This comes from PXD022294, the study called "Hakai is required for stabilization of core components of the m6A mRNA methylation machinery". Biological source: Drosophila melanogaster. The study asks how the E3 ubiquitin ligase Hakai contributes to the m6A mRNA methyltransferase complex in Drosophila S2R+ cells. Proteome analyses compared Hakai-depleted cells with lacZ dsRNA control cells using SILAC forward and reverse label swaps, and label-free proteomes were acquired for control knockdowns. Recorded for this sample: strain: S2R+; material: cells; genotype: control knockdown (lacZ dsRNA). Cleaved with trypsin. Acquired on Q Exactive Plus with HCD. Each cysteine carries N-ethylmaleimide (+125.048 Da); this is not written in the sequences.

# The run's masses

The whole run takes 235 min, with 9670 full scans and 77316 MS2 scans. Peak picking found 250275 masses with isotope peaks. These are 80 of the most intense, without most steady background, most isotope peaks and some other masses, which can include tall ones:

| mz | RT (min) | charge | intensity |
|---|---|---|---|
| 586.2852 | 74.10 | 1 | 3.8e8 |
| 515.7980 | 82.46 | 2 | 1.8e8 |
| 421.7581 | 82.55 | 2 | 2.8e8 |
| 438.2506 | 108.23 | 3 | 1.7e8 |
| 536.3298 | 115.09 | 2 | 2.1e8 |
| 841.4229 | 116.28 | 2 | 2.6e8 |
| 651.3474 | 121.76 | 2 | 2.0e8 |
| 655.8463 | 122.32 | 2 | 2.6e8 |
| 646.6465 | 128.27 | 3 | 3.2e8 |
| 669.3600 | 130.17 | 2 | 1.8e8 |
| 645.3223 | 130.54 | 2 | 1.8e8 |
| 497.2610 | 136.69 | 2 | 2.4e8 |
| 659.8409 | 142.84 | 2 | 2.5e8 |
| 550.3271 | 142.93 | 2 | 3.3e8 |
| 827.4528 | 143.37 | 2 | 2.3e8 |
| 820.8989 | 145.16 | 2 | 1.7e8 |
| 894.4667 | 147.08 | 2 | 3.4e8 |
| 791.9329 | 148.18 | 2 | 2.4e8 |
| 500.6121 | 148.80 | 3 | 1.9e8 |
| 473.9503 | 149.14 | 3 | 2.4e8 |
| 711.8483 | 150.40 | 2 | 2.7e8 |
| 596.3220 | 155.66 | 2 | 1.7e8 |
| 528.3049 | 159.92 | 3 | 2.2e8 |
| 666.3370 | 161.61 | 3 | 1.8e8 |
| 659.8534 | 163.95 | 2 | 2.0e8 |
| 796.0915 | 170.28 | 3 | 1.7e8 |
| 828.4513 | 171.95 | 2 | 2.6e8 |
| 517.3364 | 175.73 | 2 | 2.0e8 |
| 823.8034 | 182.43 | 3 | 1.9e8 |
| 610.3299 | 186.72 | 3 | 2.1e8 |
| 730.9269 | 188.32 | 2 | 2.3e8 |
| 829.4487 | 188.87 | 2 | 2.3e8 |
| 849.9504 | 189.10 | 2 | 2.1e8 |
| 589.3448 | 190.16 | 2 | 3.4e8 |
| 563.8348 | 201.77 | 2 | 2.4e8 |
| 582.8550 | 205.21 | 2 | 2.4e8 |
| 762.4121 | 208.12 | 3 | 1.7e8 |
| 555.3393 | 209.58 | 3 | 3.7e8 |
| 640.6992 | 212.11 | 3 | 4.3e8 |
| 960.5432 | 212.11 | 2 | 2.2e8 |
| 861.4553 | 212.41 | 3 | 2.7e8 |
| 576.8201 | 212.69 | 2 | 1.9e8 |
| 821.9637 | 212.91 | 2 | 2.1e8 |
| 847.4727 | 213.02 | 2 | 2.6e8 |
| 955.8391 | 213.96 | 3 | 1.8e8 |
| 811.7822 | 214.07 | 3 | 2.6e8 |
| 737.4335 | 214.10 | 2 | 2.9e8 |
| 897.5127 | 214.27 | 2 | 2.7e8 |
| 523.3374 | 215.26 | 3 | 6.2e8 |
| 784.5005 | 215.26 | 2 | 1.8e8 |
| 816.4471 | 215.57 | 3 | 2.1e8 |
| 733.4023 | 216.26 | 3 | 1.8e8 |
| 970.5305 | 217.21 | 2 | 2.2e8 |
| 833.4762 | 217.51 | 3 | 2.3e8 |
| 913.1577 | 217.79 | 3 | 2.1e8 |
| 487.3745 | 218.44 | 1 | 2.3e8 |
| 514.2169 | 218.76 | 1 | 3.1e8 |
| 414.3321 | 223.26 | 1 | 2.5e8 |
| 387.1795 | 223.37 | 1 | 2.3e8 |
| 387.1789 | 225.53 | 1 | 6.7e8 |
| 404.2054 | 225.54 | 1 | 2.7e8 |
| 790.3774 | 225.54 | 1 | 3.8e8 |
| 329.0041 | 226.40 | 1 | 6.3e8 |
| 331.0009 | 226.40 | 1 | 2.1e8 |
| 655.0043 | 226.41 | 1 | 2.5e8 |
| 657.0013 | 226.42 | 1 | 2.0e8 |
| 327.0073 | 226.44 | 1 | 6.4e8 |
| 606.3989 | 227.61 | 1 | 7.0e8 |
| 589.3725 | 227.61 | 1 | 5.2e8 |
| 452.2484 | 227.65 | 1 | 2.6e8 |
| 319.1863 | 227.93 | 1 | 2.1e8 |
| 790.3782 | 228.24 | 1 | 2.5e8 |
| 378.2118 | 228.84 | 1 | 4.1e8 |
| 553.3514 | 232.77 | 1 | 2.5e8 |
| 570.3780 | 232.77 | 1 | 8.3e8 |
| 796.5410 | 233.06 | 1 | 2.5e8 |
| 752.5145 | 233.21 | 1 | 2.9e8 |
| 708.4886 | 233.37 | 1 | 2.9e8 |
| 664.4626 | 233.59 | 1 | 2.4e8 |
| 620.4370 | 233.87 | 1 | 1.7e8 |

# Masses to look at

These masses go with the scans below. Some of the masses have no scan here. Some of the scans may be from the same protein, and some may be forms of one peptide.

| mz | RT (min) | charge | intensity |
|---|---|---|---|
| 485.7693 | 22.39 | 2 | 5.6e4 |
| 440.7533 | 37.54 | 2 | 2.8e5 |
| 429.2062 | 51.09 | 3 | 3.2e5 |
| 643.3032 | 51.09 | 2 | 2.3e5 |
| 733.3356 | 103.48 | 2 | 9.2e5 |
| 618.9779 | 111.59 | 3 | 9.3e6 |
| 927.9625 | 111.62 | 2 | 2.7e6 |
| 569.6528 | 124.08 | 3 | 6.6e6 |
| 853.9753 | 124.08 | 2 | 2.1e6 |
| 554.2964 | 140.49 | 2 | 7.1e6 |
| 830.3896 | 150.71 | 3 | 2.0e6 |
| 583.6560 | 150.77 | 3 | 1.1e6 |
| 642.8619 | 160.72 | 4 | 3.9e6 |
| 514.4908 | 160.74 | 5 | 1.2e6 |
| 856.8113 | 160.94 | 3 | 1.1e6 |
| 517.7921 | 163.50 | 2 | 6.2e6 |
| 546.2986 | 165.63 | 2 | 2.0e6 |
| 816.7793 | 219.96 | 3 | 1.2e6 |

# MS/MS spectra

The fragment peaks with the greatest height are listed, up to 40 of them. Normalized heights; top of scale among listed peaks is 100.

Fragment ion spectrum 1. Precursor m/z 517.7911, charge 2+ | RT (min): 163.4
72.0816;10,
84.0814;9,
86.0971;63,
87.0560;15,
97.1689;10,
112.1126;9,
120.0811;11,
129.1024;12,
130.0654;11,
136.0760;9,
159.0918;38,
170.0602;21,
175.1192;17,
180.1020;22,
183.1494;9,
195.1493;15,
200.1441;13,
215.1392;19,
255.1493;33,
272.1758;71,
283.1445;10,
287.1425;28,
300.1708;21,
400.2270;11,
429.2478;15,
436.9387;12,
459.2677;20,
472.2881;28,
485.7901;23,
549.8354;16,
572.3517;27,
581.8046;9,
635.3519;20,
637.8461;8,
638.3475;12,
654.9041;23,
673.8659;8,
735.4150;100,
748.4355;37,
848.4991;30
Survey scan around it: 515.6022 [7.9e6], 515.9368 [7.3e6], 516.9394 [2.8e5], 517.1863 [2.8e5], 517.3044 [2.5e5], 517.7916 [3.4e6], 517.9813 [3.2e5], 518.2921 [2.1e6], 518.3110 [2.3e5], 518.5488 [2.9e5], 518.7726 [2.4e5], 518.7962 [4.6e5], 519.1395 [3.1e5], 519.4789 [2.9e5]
Fragment assignments: y1 = 175.1192; y4 = 459.2677; y5 = 572.3517; y6 = 735.4150; y7 = 848.4991; b2 = 300.1708; a2 = 272.1758; immonium L/I = 86.0971; immonium N = 87.0560; immonium Y = 136.0760; immonium W = 159.0918
Hits:
1. WLYINIGR | 99%
Protein: HECT-type E3 ubiquitin transferase (HUWE1, X2JF73)

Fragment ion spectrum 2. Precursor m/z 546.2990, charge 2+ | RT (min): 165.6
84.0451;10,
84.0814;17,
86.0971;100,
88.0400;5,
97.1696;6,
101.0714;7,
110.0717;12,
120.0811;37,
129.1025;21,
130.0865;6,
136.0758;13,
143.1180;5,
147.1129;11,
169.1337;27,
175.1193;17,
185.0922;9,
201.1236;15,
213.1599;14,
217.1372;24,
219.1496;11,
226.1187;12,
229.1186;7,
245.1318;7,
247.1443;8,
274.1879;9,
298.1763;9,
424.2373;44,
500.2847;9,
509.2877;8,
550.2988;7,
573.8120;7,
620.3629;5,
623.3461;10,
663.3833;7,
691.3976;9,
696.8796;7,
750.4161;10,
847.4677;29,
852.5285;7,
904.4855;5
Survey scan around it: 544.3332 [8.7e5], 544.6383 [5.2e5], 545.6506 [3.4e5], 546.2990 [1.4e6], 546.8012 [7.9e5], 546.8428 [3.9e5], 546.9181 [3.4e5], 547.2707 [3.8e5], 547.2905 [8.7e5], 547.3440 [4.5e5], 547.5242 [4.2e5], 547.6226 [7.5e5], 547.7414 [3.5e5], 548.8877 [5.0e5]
Fragment assignments: y1 = 175.1193; y4 = 550.2988; y5 = 663.3833; y6 = 750.4161; y7 = 847.4677; y7++ = 424.2373; b2 = 245.1318; a2 = 217.1372; internal PS = 185.0922; internal SL = 201.1236; internal PSL = 298.1763; immonium L/I = 86.0971; immonium D = 88.0400; immonium F = 120.0811
Hits:
1. LMPSLIFDR | 99%
Protein: HECT-type E3 ubiquitin transferase (HUWE1, X2JF73)

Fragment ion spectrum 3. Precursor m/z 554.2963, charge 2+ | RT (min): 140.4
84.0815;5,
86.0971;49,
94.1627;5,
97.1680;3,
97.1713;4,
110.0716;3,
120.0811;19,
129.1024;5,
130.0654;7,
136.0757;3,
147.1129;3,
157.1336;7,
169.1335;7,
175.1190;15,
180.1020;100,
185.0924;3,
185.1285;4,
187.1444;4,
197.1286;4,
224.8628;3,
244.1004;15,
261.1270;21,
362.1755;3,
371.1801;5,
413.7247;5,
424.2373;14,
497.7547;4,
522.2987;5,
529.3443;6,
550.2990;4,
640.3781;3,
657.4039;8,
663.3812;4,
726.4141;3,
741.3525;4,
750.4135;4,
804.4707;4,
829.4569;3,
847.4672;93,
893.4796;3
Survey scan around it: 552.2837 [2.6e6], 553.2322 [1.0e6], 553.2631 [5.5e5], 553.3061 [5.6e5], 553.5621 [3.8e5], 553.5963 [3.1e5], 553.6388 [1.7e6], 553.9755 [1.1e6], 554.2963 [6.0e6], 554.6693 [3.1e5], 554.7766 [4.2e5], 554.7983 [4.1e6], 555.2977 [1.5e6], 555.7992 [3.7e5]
Compared with scan 2, this peptide measures about 15.99 Da heavier. The peaks in common include scan 2's y1, y4, y5, y6, y7 and y7++. Shifted by that mass: scan 2's b2 to 261.1270.
Fragment assignments: y1 = 175.1190; y4 = 550.2990; y5 = 663.3812; y6 = 750.4135; y7 = 847.4672; y7++ = 424.2373; y8++ = 497.7547; b2 = 261.1270; y7-H2O = 829.4569; b2-CH4SO = 197.1286; prec-CH4SO++ = 522.2987; internal PS = 185.0924; immonium L/I = 86.0971; immonium F = 120.0811
Hits:
1. LM(ox)PSLIFDR | 99%
Protein: HECT-type E3 ubiquitin transferase (HUWE1, X2JF73)

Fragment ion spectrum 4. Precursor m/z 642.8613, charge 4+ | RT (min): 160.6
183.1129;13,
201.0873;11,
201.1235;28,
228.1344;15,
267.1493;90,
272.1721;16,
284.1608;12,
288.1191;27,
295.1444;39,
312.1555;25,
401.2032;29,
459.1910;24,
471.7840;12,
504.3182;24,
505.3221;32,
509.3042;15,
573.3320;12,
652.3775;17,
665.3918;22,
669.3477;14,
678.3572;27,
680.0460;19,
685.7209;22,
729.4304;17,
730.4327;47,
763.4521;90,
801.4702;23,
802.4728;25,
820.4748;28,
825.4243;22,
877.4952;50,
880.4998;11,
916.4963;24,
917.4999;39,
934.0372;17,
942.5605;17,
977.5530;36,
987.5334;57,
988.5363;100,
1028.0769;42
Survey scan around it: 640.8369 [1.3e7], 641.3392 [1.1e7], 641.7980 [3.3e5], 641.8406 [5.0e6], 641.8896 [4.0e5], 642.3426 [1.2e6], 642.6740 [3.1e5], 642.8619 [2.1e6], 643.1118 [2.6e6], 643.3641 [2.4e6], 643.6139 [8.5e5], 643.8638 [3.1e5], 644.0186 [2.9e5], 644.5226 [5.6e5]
Fragment assignments: y7 = 880.4998; y9++ = 573.3320; y11++ = 665.3918; y13++ = 763.4521; y13+++ = 509.3042; y14++ = 820.4748; y15++ = 877.4952; y16++ = 934.0372; y17++ = 977.5530; y18++ = 1028.0769; y18+++ = 685.7209; b2 = 201.1235; b4 = 401.2032; b2-H2O = 183.1129; b3-H2O = 312.1555; internal SEA = 288.1191
Hits:
1. LSEAITSLNNPVALHKVEHILNR | 99%
Protein: HECT-type E3 ubiquitin transferase (HUWE1, X2JF73)

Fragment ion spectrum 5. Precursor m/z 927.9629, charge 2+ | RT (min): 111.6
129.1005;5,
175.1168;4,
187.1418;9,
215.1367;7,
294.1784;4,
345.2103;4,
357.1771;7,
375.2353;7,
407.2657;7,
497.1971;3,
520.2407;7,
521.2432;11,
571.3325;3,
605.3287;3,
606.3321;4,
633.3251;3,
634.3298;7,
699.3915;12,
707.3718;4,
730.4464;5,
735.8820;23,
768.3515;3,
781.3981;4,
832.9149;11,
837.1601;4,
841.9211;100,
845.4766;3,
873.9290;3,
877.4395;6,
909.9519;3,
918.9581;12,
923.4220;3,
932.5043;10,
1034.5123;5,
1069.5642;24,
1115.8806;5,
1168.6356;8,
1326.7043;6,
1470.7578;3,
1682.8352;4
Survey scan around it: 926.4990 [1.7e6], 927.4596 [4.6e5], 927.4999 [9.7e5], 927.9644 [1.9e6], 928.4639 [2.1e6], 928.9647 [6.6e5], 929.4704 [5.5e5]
Fragment assignments: y1 = 175.1168; y3 = 375.2353; y6 = 730.4464; y7 = 845.4766; y8 = 932.5043; y9 = 1069.5642; y10 = 1168.6356; y12 = 1326.7043; y13++ = 707.3718; y14 = 1470.7578; y14++ = 735.8820; y16 = 1682.8352; y16++ = 841.9211; y17++ = 877.4395; b10 = 923.4220; y16-H2O++ = 832.9149; b9-H2O = 768.3515; prec-H2O++ = 918.9581
Hits:
1. TAPDGSGTVHSDELISLR | 99%
Protein: HECT-type E3 ubiquitin transferase (HUWE1, X2JF73)

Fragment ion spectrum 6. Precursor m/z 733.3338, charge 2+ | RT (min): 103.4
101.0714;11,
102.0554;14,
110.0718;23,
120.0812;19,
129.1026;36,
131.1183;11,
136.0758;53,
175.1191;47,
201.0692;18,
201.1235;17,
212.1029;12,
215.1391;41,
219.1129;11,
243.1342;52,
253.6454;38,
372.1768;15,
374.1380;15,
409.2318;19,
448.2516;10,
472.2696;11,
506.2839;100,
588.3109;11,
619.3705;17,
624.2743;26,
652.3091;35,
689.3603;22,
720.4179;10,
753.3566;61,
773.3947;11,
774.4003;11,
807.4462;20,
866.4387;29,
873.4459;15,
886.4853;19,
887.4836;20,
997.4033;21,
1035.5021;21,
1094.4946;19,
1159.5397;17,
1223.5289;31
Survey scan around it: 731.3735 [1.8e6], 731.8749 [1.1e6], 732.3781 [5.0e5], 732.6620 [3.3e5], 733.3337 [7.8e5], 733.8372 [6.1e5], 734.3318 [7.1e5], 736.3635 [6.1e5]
Fragment assignments: y1 = 175.1191; y4 = 448.2516; y6 = 652.3091; y7 = 753.3566; y8 = 866.4387; y9 = 1094.4946; b2 = 243.1342; b3 = 372.1768; y6-CH4SO = 588.3109; y7-CH4SO = 689.3603; y10-CH4SO = 1159.5397; a2 = 215.1391; immonium E = 102.0554
Hits:
1. LEECLTGM(ox)TATR | 99%
Protein: HECT-type E3 ubiquitin transferase (HUWE1, X2JF73)
Further peaks fit a co-eluting peptide: SPNPNNPM(ox)EYCSTIPPHR, 3+, precursor 732.33. Ions: y3 = 409.2318; y4 = 506.2839; y5 = 619.3705; b6 = 624.2743; y6 = 720.4179; y7 = 807.4462; b9 = 997.4033; y8 = 1035.5021

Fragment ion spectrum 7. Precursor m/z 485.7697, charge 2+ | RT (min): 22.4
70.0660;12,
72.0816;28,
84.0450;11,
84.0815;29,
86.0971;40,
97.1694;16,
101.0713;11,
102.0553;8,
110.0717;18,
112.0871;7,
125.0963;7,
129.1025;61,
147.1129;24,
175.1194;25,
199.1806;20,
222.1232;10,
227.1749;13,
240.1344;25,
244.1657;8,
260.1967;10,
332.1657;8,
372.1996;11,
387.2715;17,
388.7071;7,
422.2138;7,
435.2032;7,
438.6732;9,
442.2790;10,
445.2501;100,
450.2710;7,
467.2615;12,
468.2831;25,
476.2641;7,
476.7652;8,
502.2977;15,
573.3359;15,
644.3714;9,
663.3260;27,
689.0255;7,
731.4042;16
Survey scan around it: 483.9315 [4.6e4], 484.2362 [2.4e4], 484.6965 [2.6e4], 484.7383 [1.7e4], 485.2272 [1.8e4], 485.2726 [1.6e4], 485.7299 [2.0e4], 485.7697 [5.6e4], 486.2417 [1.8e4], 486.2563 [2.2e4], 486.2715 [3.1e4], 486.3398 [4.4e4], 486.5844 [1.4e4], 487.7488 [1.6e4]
Fragment assignments: y1 = 147.1129; y6 = 502.2977; y7 = 573.3359; y8 = 644.3714; y9 = 731.4042; b2 = 240.1344; y1-H2O = 129.1025; b2-H2O = 222.1232; a1 = 84.0450; prec-H2O++ = 476.7652; immonium K-NH3 = 84.0815; immonium Q = 101.0713
Hits:
1. (pyro)-QKSAAAAAAAK | 99%
Protein: HECT-type E3 ubiquitin transferase (HUWE1, X2JF73)

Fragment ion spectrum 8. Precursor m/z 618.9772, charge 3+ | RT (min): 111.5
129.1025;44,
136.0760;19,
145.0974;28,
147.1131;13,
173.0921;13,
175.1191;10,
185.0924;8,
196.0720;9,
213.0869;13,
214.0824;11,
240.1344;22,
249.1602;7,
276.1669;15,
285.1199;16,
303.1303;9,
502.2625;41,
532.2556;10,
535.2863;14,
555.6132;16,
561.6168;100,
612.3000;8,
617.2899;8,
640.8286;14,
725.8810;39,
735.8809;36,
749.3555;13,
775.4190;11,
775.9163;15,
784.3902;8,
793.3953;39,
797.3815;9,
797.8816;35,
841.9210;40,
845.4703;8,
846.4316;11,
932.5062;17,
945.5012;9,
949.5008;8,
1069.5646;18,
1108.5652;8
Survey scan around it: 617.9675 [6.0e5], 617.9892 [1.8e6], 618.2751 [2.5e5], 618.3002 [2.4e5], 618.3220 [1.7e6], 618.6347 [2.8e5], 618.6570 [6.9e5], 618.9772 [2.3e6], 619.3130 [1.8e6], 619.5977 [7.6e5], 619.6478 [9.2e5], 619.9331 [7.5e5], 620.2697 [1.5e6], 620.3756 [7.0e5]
Same neutral mass as scan 5, at another charge and at about the same time. Shared peaks include scan 5's y1, y7, y8, y9, y14++ and y16++.
Fragment assignments: y1 = 175.1191; y7 = 845.4703; y8 = 932.5062; y9 = 1069.5646; y9++ = 535.2863; y14++ = 735.8809; y15++ = 793.3953; y16++ = 841.9210; y16+++ = 561.6168; b2 = 173.0921; y15-H2O++ = 784.3902; a2 = 145.0974
Hits:
1. TAPDGSGTVHSDELISLR | 90%
Protein: HECT-type E3 ubiquitin transferase (HUWE1, X2JF73)
Further peaks fit a co-eluting peptide: GSSAVGLTAYVTKDPETR, 3+, precursor 617.99. Ions: y2 = 276.1669; b4 = 303.1303; y4 = 502.2625; y5 = 617.2899; y7 = 846.4316; y8 = 945.5012; y9 = 1108.5652

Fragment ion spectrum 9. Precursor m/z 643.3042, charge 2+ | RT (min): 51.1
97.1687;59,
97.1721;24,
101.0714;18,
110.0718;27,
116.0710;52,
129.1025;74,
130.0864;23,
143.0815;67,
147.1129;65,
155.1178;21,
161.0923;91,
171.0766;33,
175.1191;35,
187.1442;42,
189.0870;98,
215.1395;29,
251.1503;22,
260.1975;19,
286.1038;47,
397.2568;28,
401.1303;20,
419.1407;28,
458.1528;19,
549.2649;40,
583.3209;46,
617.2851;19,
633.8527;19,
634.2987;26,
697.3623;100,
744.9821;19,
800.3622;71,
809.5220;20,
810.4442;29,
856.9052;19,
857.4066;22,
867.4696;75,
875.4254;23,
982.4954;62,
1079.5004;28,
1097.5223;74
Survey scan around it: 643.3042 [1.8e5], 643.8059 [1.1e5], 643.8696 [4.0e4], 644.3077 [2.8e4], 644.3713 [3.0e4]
Fragment assignments: y1 = 147.1129; y2 = 260.1975; y3 = 397.2568; y5 = 583.3209; y6 = 697.3623; y7 = 810.4442; y8 = 867.4696; y9 = 982.4954; y10 = 1097.5223; y10++ = 549.2649; b2 = 189.0870; b4 = 419.1407; y1-H2O = 129.1025; y1-NH3 = 130.0864; b2-H2O = 171.0766; b3-H2O = 286.1038; b4-H2O = 401.1303; b5-H2O = 458.1528; a2 = 161.0923; prec-H2O++ = 634.2987; internal HI = 251.1503; immonium H = 110.0718
Hits:
1. STDDGLNADHIK | 99%
Protein: HECT-type E3 ubiquitin transferase (HUWE1, X2JF73)

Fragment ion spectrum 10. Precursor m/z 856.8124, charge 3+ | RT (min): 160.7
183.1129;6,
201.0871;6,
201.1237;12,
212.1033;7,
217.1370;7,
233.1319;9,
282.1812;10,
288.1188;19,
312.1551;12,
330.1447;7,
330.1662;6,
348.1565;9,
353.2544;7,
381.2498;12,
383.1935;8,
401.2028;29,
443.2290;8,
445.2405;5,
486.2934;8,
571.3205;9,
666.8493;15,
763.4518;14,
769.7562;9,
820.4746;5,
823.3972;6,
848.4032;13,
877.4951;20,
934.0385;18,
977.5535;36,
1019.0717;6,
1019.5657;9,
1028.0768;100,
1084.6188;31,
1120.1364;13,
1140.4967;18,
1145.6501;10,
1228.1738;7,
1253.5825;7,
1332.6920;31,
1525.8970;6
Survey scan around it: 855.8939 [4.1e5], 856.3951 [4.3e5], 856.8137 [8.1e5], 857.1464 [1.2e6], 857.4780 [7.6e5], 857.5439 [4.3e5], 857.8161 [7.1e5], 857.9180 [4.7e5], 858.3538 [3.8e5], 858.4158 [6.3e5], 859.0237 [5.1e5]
The same neutral mass as scan 4, at another charge and at about the same time. The peaks in common include scan 4's b2, b4, y13++, y14++, y15++, y16++, y17++ and y18++.
Fragment assignments: y9 = 1145.6501; y13 = 1525.8970; y13++ = 763.4518; y14++ = 820.4746; y15++ = 877.4951; y16++ = 934.0385; y17++ = 977.5535; y18++ = 1028.0768; y19++ = 1084.6188; y20++ = 1120.1364; y22++ = 1228.1738; b2 = 201.1237; b3 = 330.1662; b4 = 401.2028; y18-H2O++ = 1019.0717; y18-NH3++ = 1019.5657; b2-H2O = 183.1129; b3-H2O = 312.1551; b4-H2O = 383.1935; internal EA = 201.0871; internal NP = 212.1033; internal SEA = 288.1188; internal PVAL = 381.2498
Hits:
1. LSEAITSLNNPVALHKVEHILNR | 99%
Protein: HECT-type E3 ubiquitin transferase (HUWE1, X2JF73)

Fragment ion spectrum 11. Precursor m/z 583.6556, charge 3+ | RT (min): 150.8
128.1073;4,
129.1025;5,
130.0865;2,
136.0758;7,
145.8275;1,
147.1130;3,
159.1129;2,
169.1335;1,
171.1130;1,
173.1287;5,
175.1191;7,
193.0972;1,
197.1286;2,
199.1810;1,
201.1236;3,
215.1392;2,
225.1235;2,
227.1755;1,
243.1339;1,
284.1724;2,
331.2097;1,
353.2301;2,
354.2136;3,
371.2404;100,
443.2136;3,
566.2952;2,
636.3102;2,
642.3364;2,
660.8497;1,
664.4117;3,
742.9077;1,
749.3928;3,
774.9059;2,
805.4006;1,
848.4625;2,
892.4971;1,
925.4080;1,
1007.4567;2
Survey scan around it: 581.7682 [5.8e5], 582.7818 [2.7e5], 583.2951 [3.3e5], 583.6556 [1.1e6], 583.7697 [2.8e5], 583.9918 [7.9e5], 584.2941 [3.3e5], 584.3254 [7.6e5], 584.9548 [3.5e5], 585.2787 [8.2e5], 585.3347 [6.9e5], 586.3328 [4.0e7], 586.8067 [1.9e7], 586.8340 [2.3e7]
Fragment assignments: y1 = 147.1130; y2 = 284.1724; y6 = 664.4117; y8 = 892.4971; b2 = 243.1339; b4 = 443.2136; y1-H2O = 129.1025; y1-NH3 = 130.0865; b2-H2O = 225.1235; a1 = 128.1073; a2 = 215.1392
Hits:
1. (ac)-LSEAITSLNNPVALHK | 35%
Protein: HECT-type E3 ubiquitin transferase (HUWE1, X2JF73), if the peptide is right

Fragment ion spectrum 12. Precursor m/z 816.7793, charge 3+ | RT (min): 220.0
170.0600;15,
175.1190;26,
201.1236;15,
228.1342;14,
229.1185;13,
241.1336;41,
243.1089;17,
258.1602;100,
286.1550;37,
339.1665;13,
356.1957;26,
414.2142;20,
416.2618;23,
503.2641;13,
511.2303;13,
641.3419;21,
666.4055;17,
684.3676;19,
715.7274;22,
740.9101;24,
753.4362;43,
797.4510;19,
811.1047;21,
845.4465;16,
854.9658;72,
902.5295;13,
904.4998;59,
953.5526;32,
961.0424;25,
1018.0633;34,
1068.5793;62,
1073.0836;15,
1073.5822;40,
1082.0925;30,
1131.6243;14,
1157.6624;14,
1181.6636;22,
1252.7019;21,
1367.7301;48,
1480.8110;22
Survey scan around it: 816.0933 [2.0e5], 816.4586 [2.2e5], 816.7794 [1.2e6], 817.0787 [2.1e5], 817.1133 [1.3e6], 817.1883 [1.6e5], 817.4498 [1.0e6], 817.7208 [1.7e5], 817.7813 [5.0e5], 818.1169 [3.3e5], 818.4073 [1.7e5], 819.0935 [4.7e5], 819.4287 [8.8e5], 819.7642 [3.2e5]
Fragment assignments: y1 = 175.1190; y3 = 416.2618; y5 = 666.4055; y6 = 753.4362; y8 = 953.5526; y9 = 1068.5793; y10 = 1181.6636; y11 = 1252.7019; y12 = 1367.7301; y12++ = 684.3676; y13 = 1480.8110; y13++ = 740.9101; y14++ = 797.4510; y15++ = 854.9658; y16++ = 904.4998; y17++ = 961.0424; y18++ = 1018.0633; y19++ = 1082.0925; y20++ = 1131.6243; b2 = 286.1550; b3 = 414.2142; b5 = 641.3419; b19++ = 1073.5822; y19-H2O++ = 1073.0836; b4-NH3 = 511.2303; a2 = 258.1602; prec-NH3+++ = 811.1047; internal SI = 201.1236; internal VQ = 228.1342; internal DL = 229.1185; internal QN = 243.1089; internal QNL = 356.1957
Hits:
1. WVQNLVDLIDAIDSISHILQR | 99%
Protein: HECT-type E3 ubiquitin transferase (HUWE1, X2JF73)

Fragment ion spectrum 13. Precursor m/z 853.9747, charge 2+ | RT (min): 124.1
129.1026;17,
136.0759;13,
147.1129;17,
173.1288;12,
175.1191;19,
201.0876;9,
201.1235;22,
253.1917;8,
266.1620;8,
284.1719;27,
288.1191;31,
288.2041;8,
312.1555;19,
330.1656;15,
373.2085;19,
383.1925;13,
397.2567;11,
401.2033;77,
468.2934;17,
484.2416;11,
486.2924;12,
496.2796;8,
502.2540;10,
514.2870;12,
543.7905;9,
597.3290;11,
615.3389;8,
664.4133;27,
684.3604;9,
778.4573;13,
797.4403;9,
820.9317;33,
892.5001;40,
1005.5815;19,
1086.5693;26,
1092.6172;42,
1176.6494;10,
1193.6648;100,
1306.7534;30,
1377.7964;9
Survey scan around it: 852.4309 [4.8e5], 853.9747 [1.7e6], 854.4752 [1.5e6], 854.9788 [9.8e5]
Relative to scan 10, the neutral mass is about 861.48 Da lighter. The peaks in common include scan 10's b2, b3 and b4. Shifted by that mass, divided by the ion's charge: that scan's y9 to 284.1719 (y2 here), y13 to 664.4133 (y6 here), y22++ to 797.4403 (y15++ here).
Fragment assignments: y1 = 147.1129; y2 = 284.1719; y3 = 397.2567; y4 = 468.2934; y6 = 664.4133; y7 = 778.4573; y8 = 892.5001; y9 = 1005.5815; y10 = 1092.6172; y11 = 1193.6648; y12 = 1306.7534; y13 = 1377.7964; y15++ = 797.4403; b2 = 201.1235; b3 = 330.1656; b4 = 401.2033; b5 = 514.2870; b6 = 615.3389; y1-H2O = 129.1026; y2-H2O = 266.1620; b3-H2O = 312.1555; b4-H2O = 383.1925; b5-H2O = 496.2796; b7-H2O = 684.3604; a2 = 173.1288; a4 = 373.2085; a5 = 486.2924; internal EA = 201.0876; internal SEA = 288.1191
Hits:
1. LSEAITSLNNPVALHK | 99%
Protein: HECT-type E3 ubiquitin transferase (HUWE1, X2JF73)

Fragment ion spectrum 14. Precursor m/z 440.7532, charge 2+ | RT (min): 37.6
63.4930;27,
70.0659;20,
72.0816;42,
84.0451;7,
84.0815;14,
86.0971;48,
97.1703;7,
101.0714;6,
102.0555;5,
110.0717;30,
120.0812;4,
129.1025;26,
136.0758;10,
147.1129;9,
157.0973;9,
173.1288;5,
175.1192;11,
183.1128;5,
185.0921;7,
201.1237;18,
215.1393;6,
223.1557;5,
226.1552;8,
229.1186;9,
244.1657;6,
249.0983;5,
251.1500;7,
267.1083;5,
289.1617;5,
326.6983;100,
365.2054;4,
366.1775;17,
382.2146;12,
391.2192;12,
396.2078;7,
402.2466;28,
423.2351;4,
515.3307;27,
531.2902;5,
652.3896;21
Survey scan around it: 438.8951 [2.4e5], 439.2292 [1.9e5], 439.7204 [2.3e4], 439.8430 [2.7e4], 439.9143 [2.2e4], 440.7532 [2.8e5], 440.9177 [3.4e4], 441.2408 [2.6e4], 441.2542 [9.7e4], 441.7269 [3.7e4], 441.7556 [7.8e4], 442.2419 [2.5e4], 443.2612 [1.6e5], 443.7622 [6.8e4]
Fragment assignments: y1 = 175.1192; y2 = 289.1617; y3 = 402.2466; y4 = 515.3307; y5 = 652.3896; y5++ = 326.6983; y6++ = 391.2192; b2 = 229.1186; b3 = 366.1775; y6-H2O++ = 382.2146; a2 = 201.1237; internal HI-CO = 223.1557; internal EH-H2O = 249.0983; internal HI = 251.1500; internal EH = 267.1083; immonium V = 72.0816; immonium E-H2O = 84.0451; immonium L/I = 86.0971; immonium E = 102.0555; immonium H = 110.0717
Hits:
1. VEHILNR | 99%
Protein: HECT-type E3 ubiquitin transferase (HUWE1, X2JF73)

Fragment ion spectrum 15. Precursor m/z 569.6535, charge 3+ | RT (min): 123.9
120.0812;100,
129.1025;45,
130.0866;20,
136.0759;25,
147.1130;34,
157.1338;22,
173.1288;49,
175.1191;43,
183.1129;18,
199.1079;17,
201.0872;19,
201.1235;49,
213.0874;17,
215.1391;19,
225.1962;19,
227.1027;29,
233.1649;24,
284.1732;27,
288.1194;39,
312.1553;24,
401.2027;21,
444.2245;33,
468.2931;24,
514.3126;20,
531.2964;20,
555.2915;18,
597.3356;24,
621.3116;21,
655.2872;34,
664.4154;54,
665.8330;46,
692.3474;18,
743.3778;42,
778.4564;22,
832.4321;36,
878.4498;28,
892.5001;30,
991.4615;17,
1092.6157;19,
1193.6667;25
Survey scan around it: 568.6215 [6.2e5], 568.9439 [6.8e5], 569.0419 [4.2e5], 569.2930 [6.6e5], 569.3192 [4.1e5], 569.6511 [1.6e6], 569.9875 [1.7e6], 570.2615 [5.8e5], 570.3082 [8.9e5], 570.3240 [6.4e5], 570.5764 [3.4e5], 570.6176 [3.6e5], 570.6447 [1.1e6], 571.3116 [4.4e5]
The same neutral mass as scan 13, at another charge and at about the same time. Shared peaks include that scan's y1, y2, y4, y6, y7, y8, y10 and y11.
Fragment assignments: y1 = 147.1130; y2 = 284.1732; y4 = 468.2931; y6 = 664.4154; y7 = 778.4564; y8 = 892.5001; y10 = 1092.6157; y11 = 1193.6667; y11++ = 597.3356; b2 = 201.1235; b4 = 401.2027; y1-H2O = 129.1025; y1-NH3 = 130.0866; b2-H2O = 183.1129; b3-H2O = 312.1553; a2 = 173.1288; internal SEA = 288.1194
Hits:
1. LSEAITSLNNPVALHK | 99%
Protein: HECT-type E3 ubiquitin transferase (HUWE1, X2JF73)

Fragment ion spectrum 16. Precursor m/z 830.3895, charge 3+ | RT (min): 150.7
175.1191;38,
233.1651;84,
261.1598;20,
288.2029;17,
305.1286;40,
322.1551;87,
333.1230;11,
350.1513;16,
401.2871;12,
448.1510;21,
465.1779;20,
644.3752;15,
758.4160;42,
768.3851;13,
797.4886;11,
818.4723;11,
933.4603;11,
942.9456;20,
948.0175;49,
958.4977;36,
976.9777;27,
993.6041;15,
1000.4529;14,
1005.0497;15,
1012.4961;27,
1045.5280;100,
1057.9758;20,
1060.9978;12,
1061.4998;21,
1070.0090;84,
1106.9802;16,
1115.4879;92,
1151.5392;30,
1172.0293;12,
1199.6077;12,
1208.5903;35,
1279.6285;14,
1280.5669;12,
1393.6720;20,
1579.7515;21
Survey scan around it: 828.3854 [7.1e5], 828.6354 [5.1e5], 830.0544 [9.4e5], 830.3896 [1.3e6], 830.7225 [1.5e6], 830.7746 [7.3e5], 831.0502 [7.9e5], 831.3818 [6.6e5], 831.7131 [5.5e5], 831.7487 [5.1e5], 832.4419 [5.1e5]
Fragment assignments: y1 = 175.1191; y2 = 288.2029; y3 = 401.2871; y5 = 644.3752; y6 = 758.4160; y8 = 958.4977; y9 = 1045.5280; y10 = 1208.5903; y11 = 1279.6285; y12 = 1393.6720; y13 = 1579.7515; y16++ = 933.4603; y17++ = 976.9777; y18++ = 1012.4961; y19++ = 1070.0090; y20++ = 1151.5392; b2 = 350.1513; b3 = 465.1779; b11 = 1280.5669; y19-H2O++ = 1060.9978; y19-NH3++ = 1061.4998; a2 = 322.1551
Hits:
1. WYDASTGKWNAYSEANNELIR as its M+1 isotope | 99%
Protein: HECT-type E3 ubiquitin transferase (HUWE1, X2JF73)

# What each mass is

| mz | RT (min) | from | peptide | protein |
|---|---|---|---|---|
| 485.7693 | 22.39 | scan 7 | (pyro)-QKSAAAAAAAK | HUWE1 |
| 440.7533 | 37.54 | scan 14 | VEHILNR | HUWE1 |
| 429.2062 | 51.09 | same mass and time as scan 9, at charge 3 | STDDGLNADHIK | HUWE1 |
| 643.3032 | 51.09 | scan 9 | STDDGLNADHIK | HUWE1 |
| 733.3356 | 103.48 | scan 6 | LEECLTGM(ox)TATR | HUWE1 |
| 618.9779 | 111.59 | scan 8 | TAPDGSGTVHSDELISLR | HUWE1 |
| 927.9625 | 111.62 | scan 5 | TAPDGSGTVHSDELISLR | HUWE1 |
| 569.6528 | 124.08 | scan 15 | LSEAITSLNNPVALHK | HUWE1 |
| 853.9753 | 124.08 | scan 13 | LSEAITSLNNPVALHK | HUWE1 |
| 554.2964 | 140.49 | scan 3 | LM(ox)PSLIFDR | HUWE1 |
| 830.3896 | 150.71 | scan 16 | WYDASTGKWNAYSEANNELIR as its M+1 isotope | HUWE1 |
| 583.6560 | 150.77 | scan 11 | (ac)-LSEAITSLNNPVALHK (only a guess) | HUWE1, if the peptide is right |
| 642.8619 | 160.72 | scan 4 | LSEAITSLNNPVALHKVEHILNR | HUWE1 |
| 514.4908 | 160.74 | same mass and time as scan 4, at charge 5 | LSEAITSLNNPVALHKVEHILNR | HUWE1 |
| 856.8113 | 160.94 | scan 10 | LSEAITSLNNPVALHKVEHILNR | HUWE1 |
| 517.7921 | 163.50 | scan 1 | WLYINIGR | HUWE1 |
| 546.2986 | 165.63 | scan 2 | LMPSLIFDR | HUWE1 |
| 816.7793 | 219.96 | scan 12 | WVQNLVDLIDAIDSISHILQR | HUWE1 |

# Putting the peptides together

- Scans 1, 2, 3, 4, 5, 6, 7, 8, 9, 10, 12, 13, 14, 15 and 16: 11 peptides of HECT-type E3 ubiquitin transferase (HUWE1, X2JF73). These scans cover residues 1462-1473, 1566-1574, 1648-1659, 1725-1745, 1759-1779, 1788-1795, 1824-1846, 1850-1867 and 1917-1927 of its 5151 residues. Scan 11 may belong here too.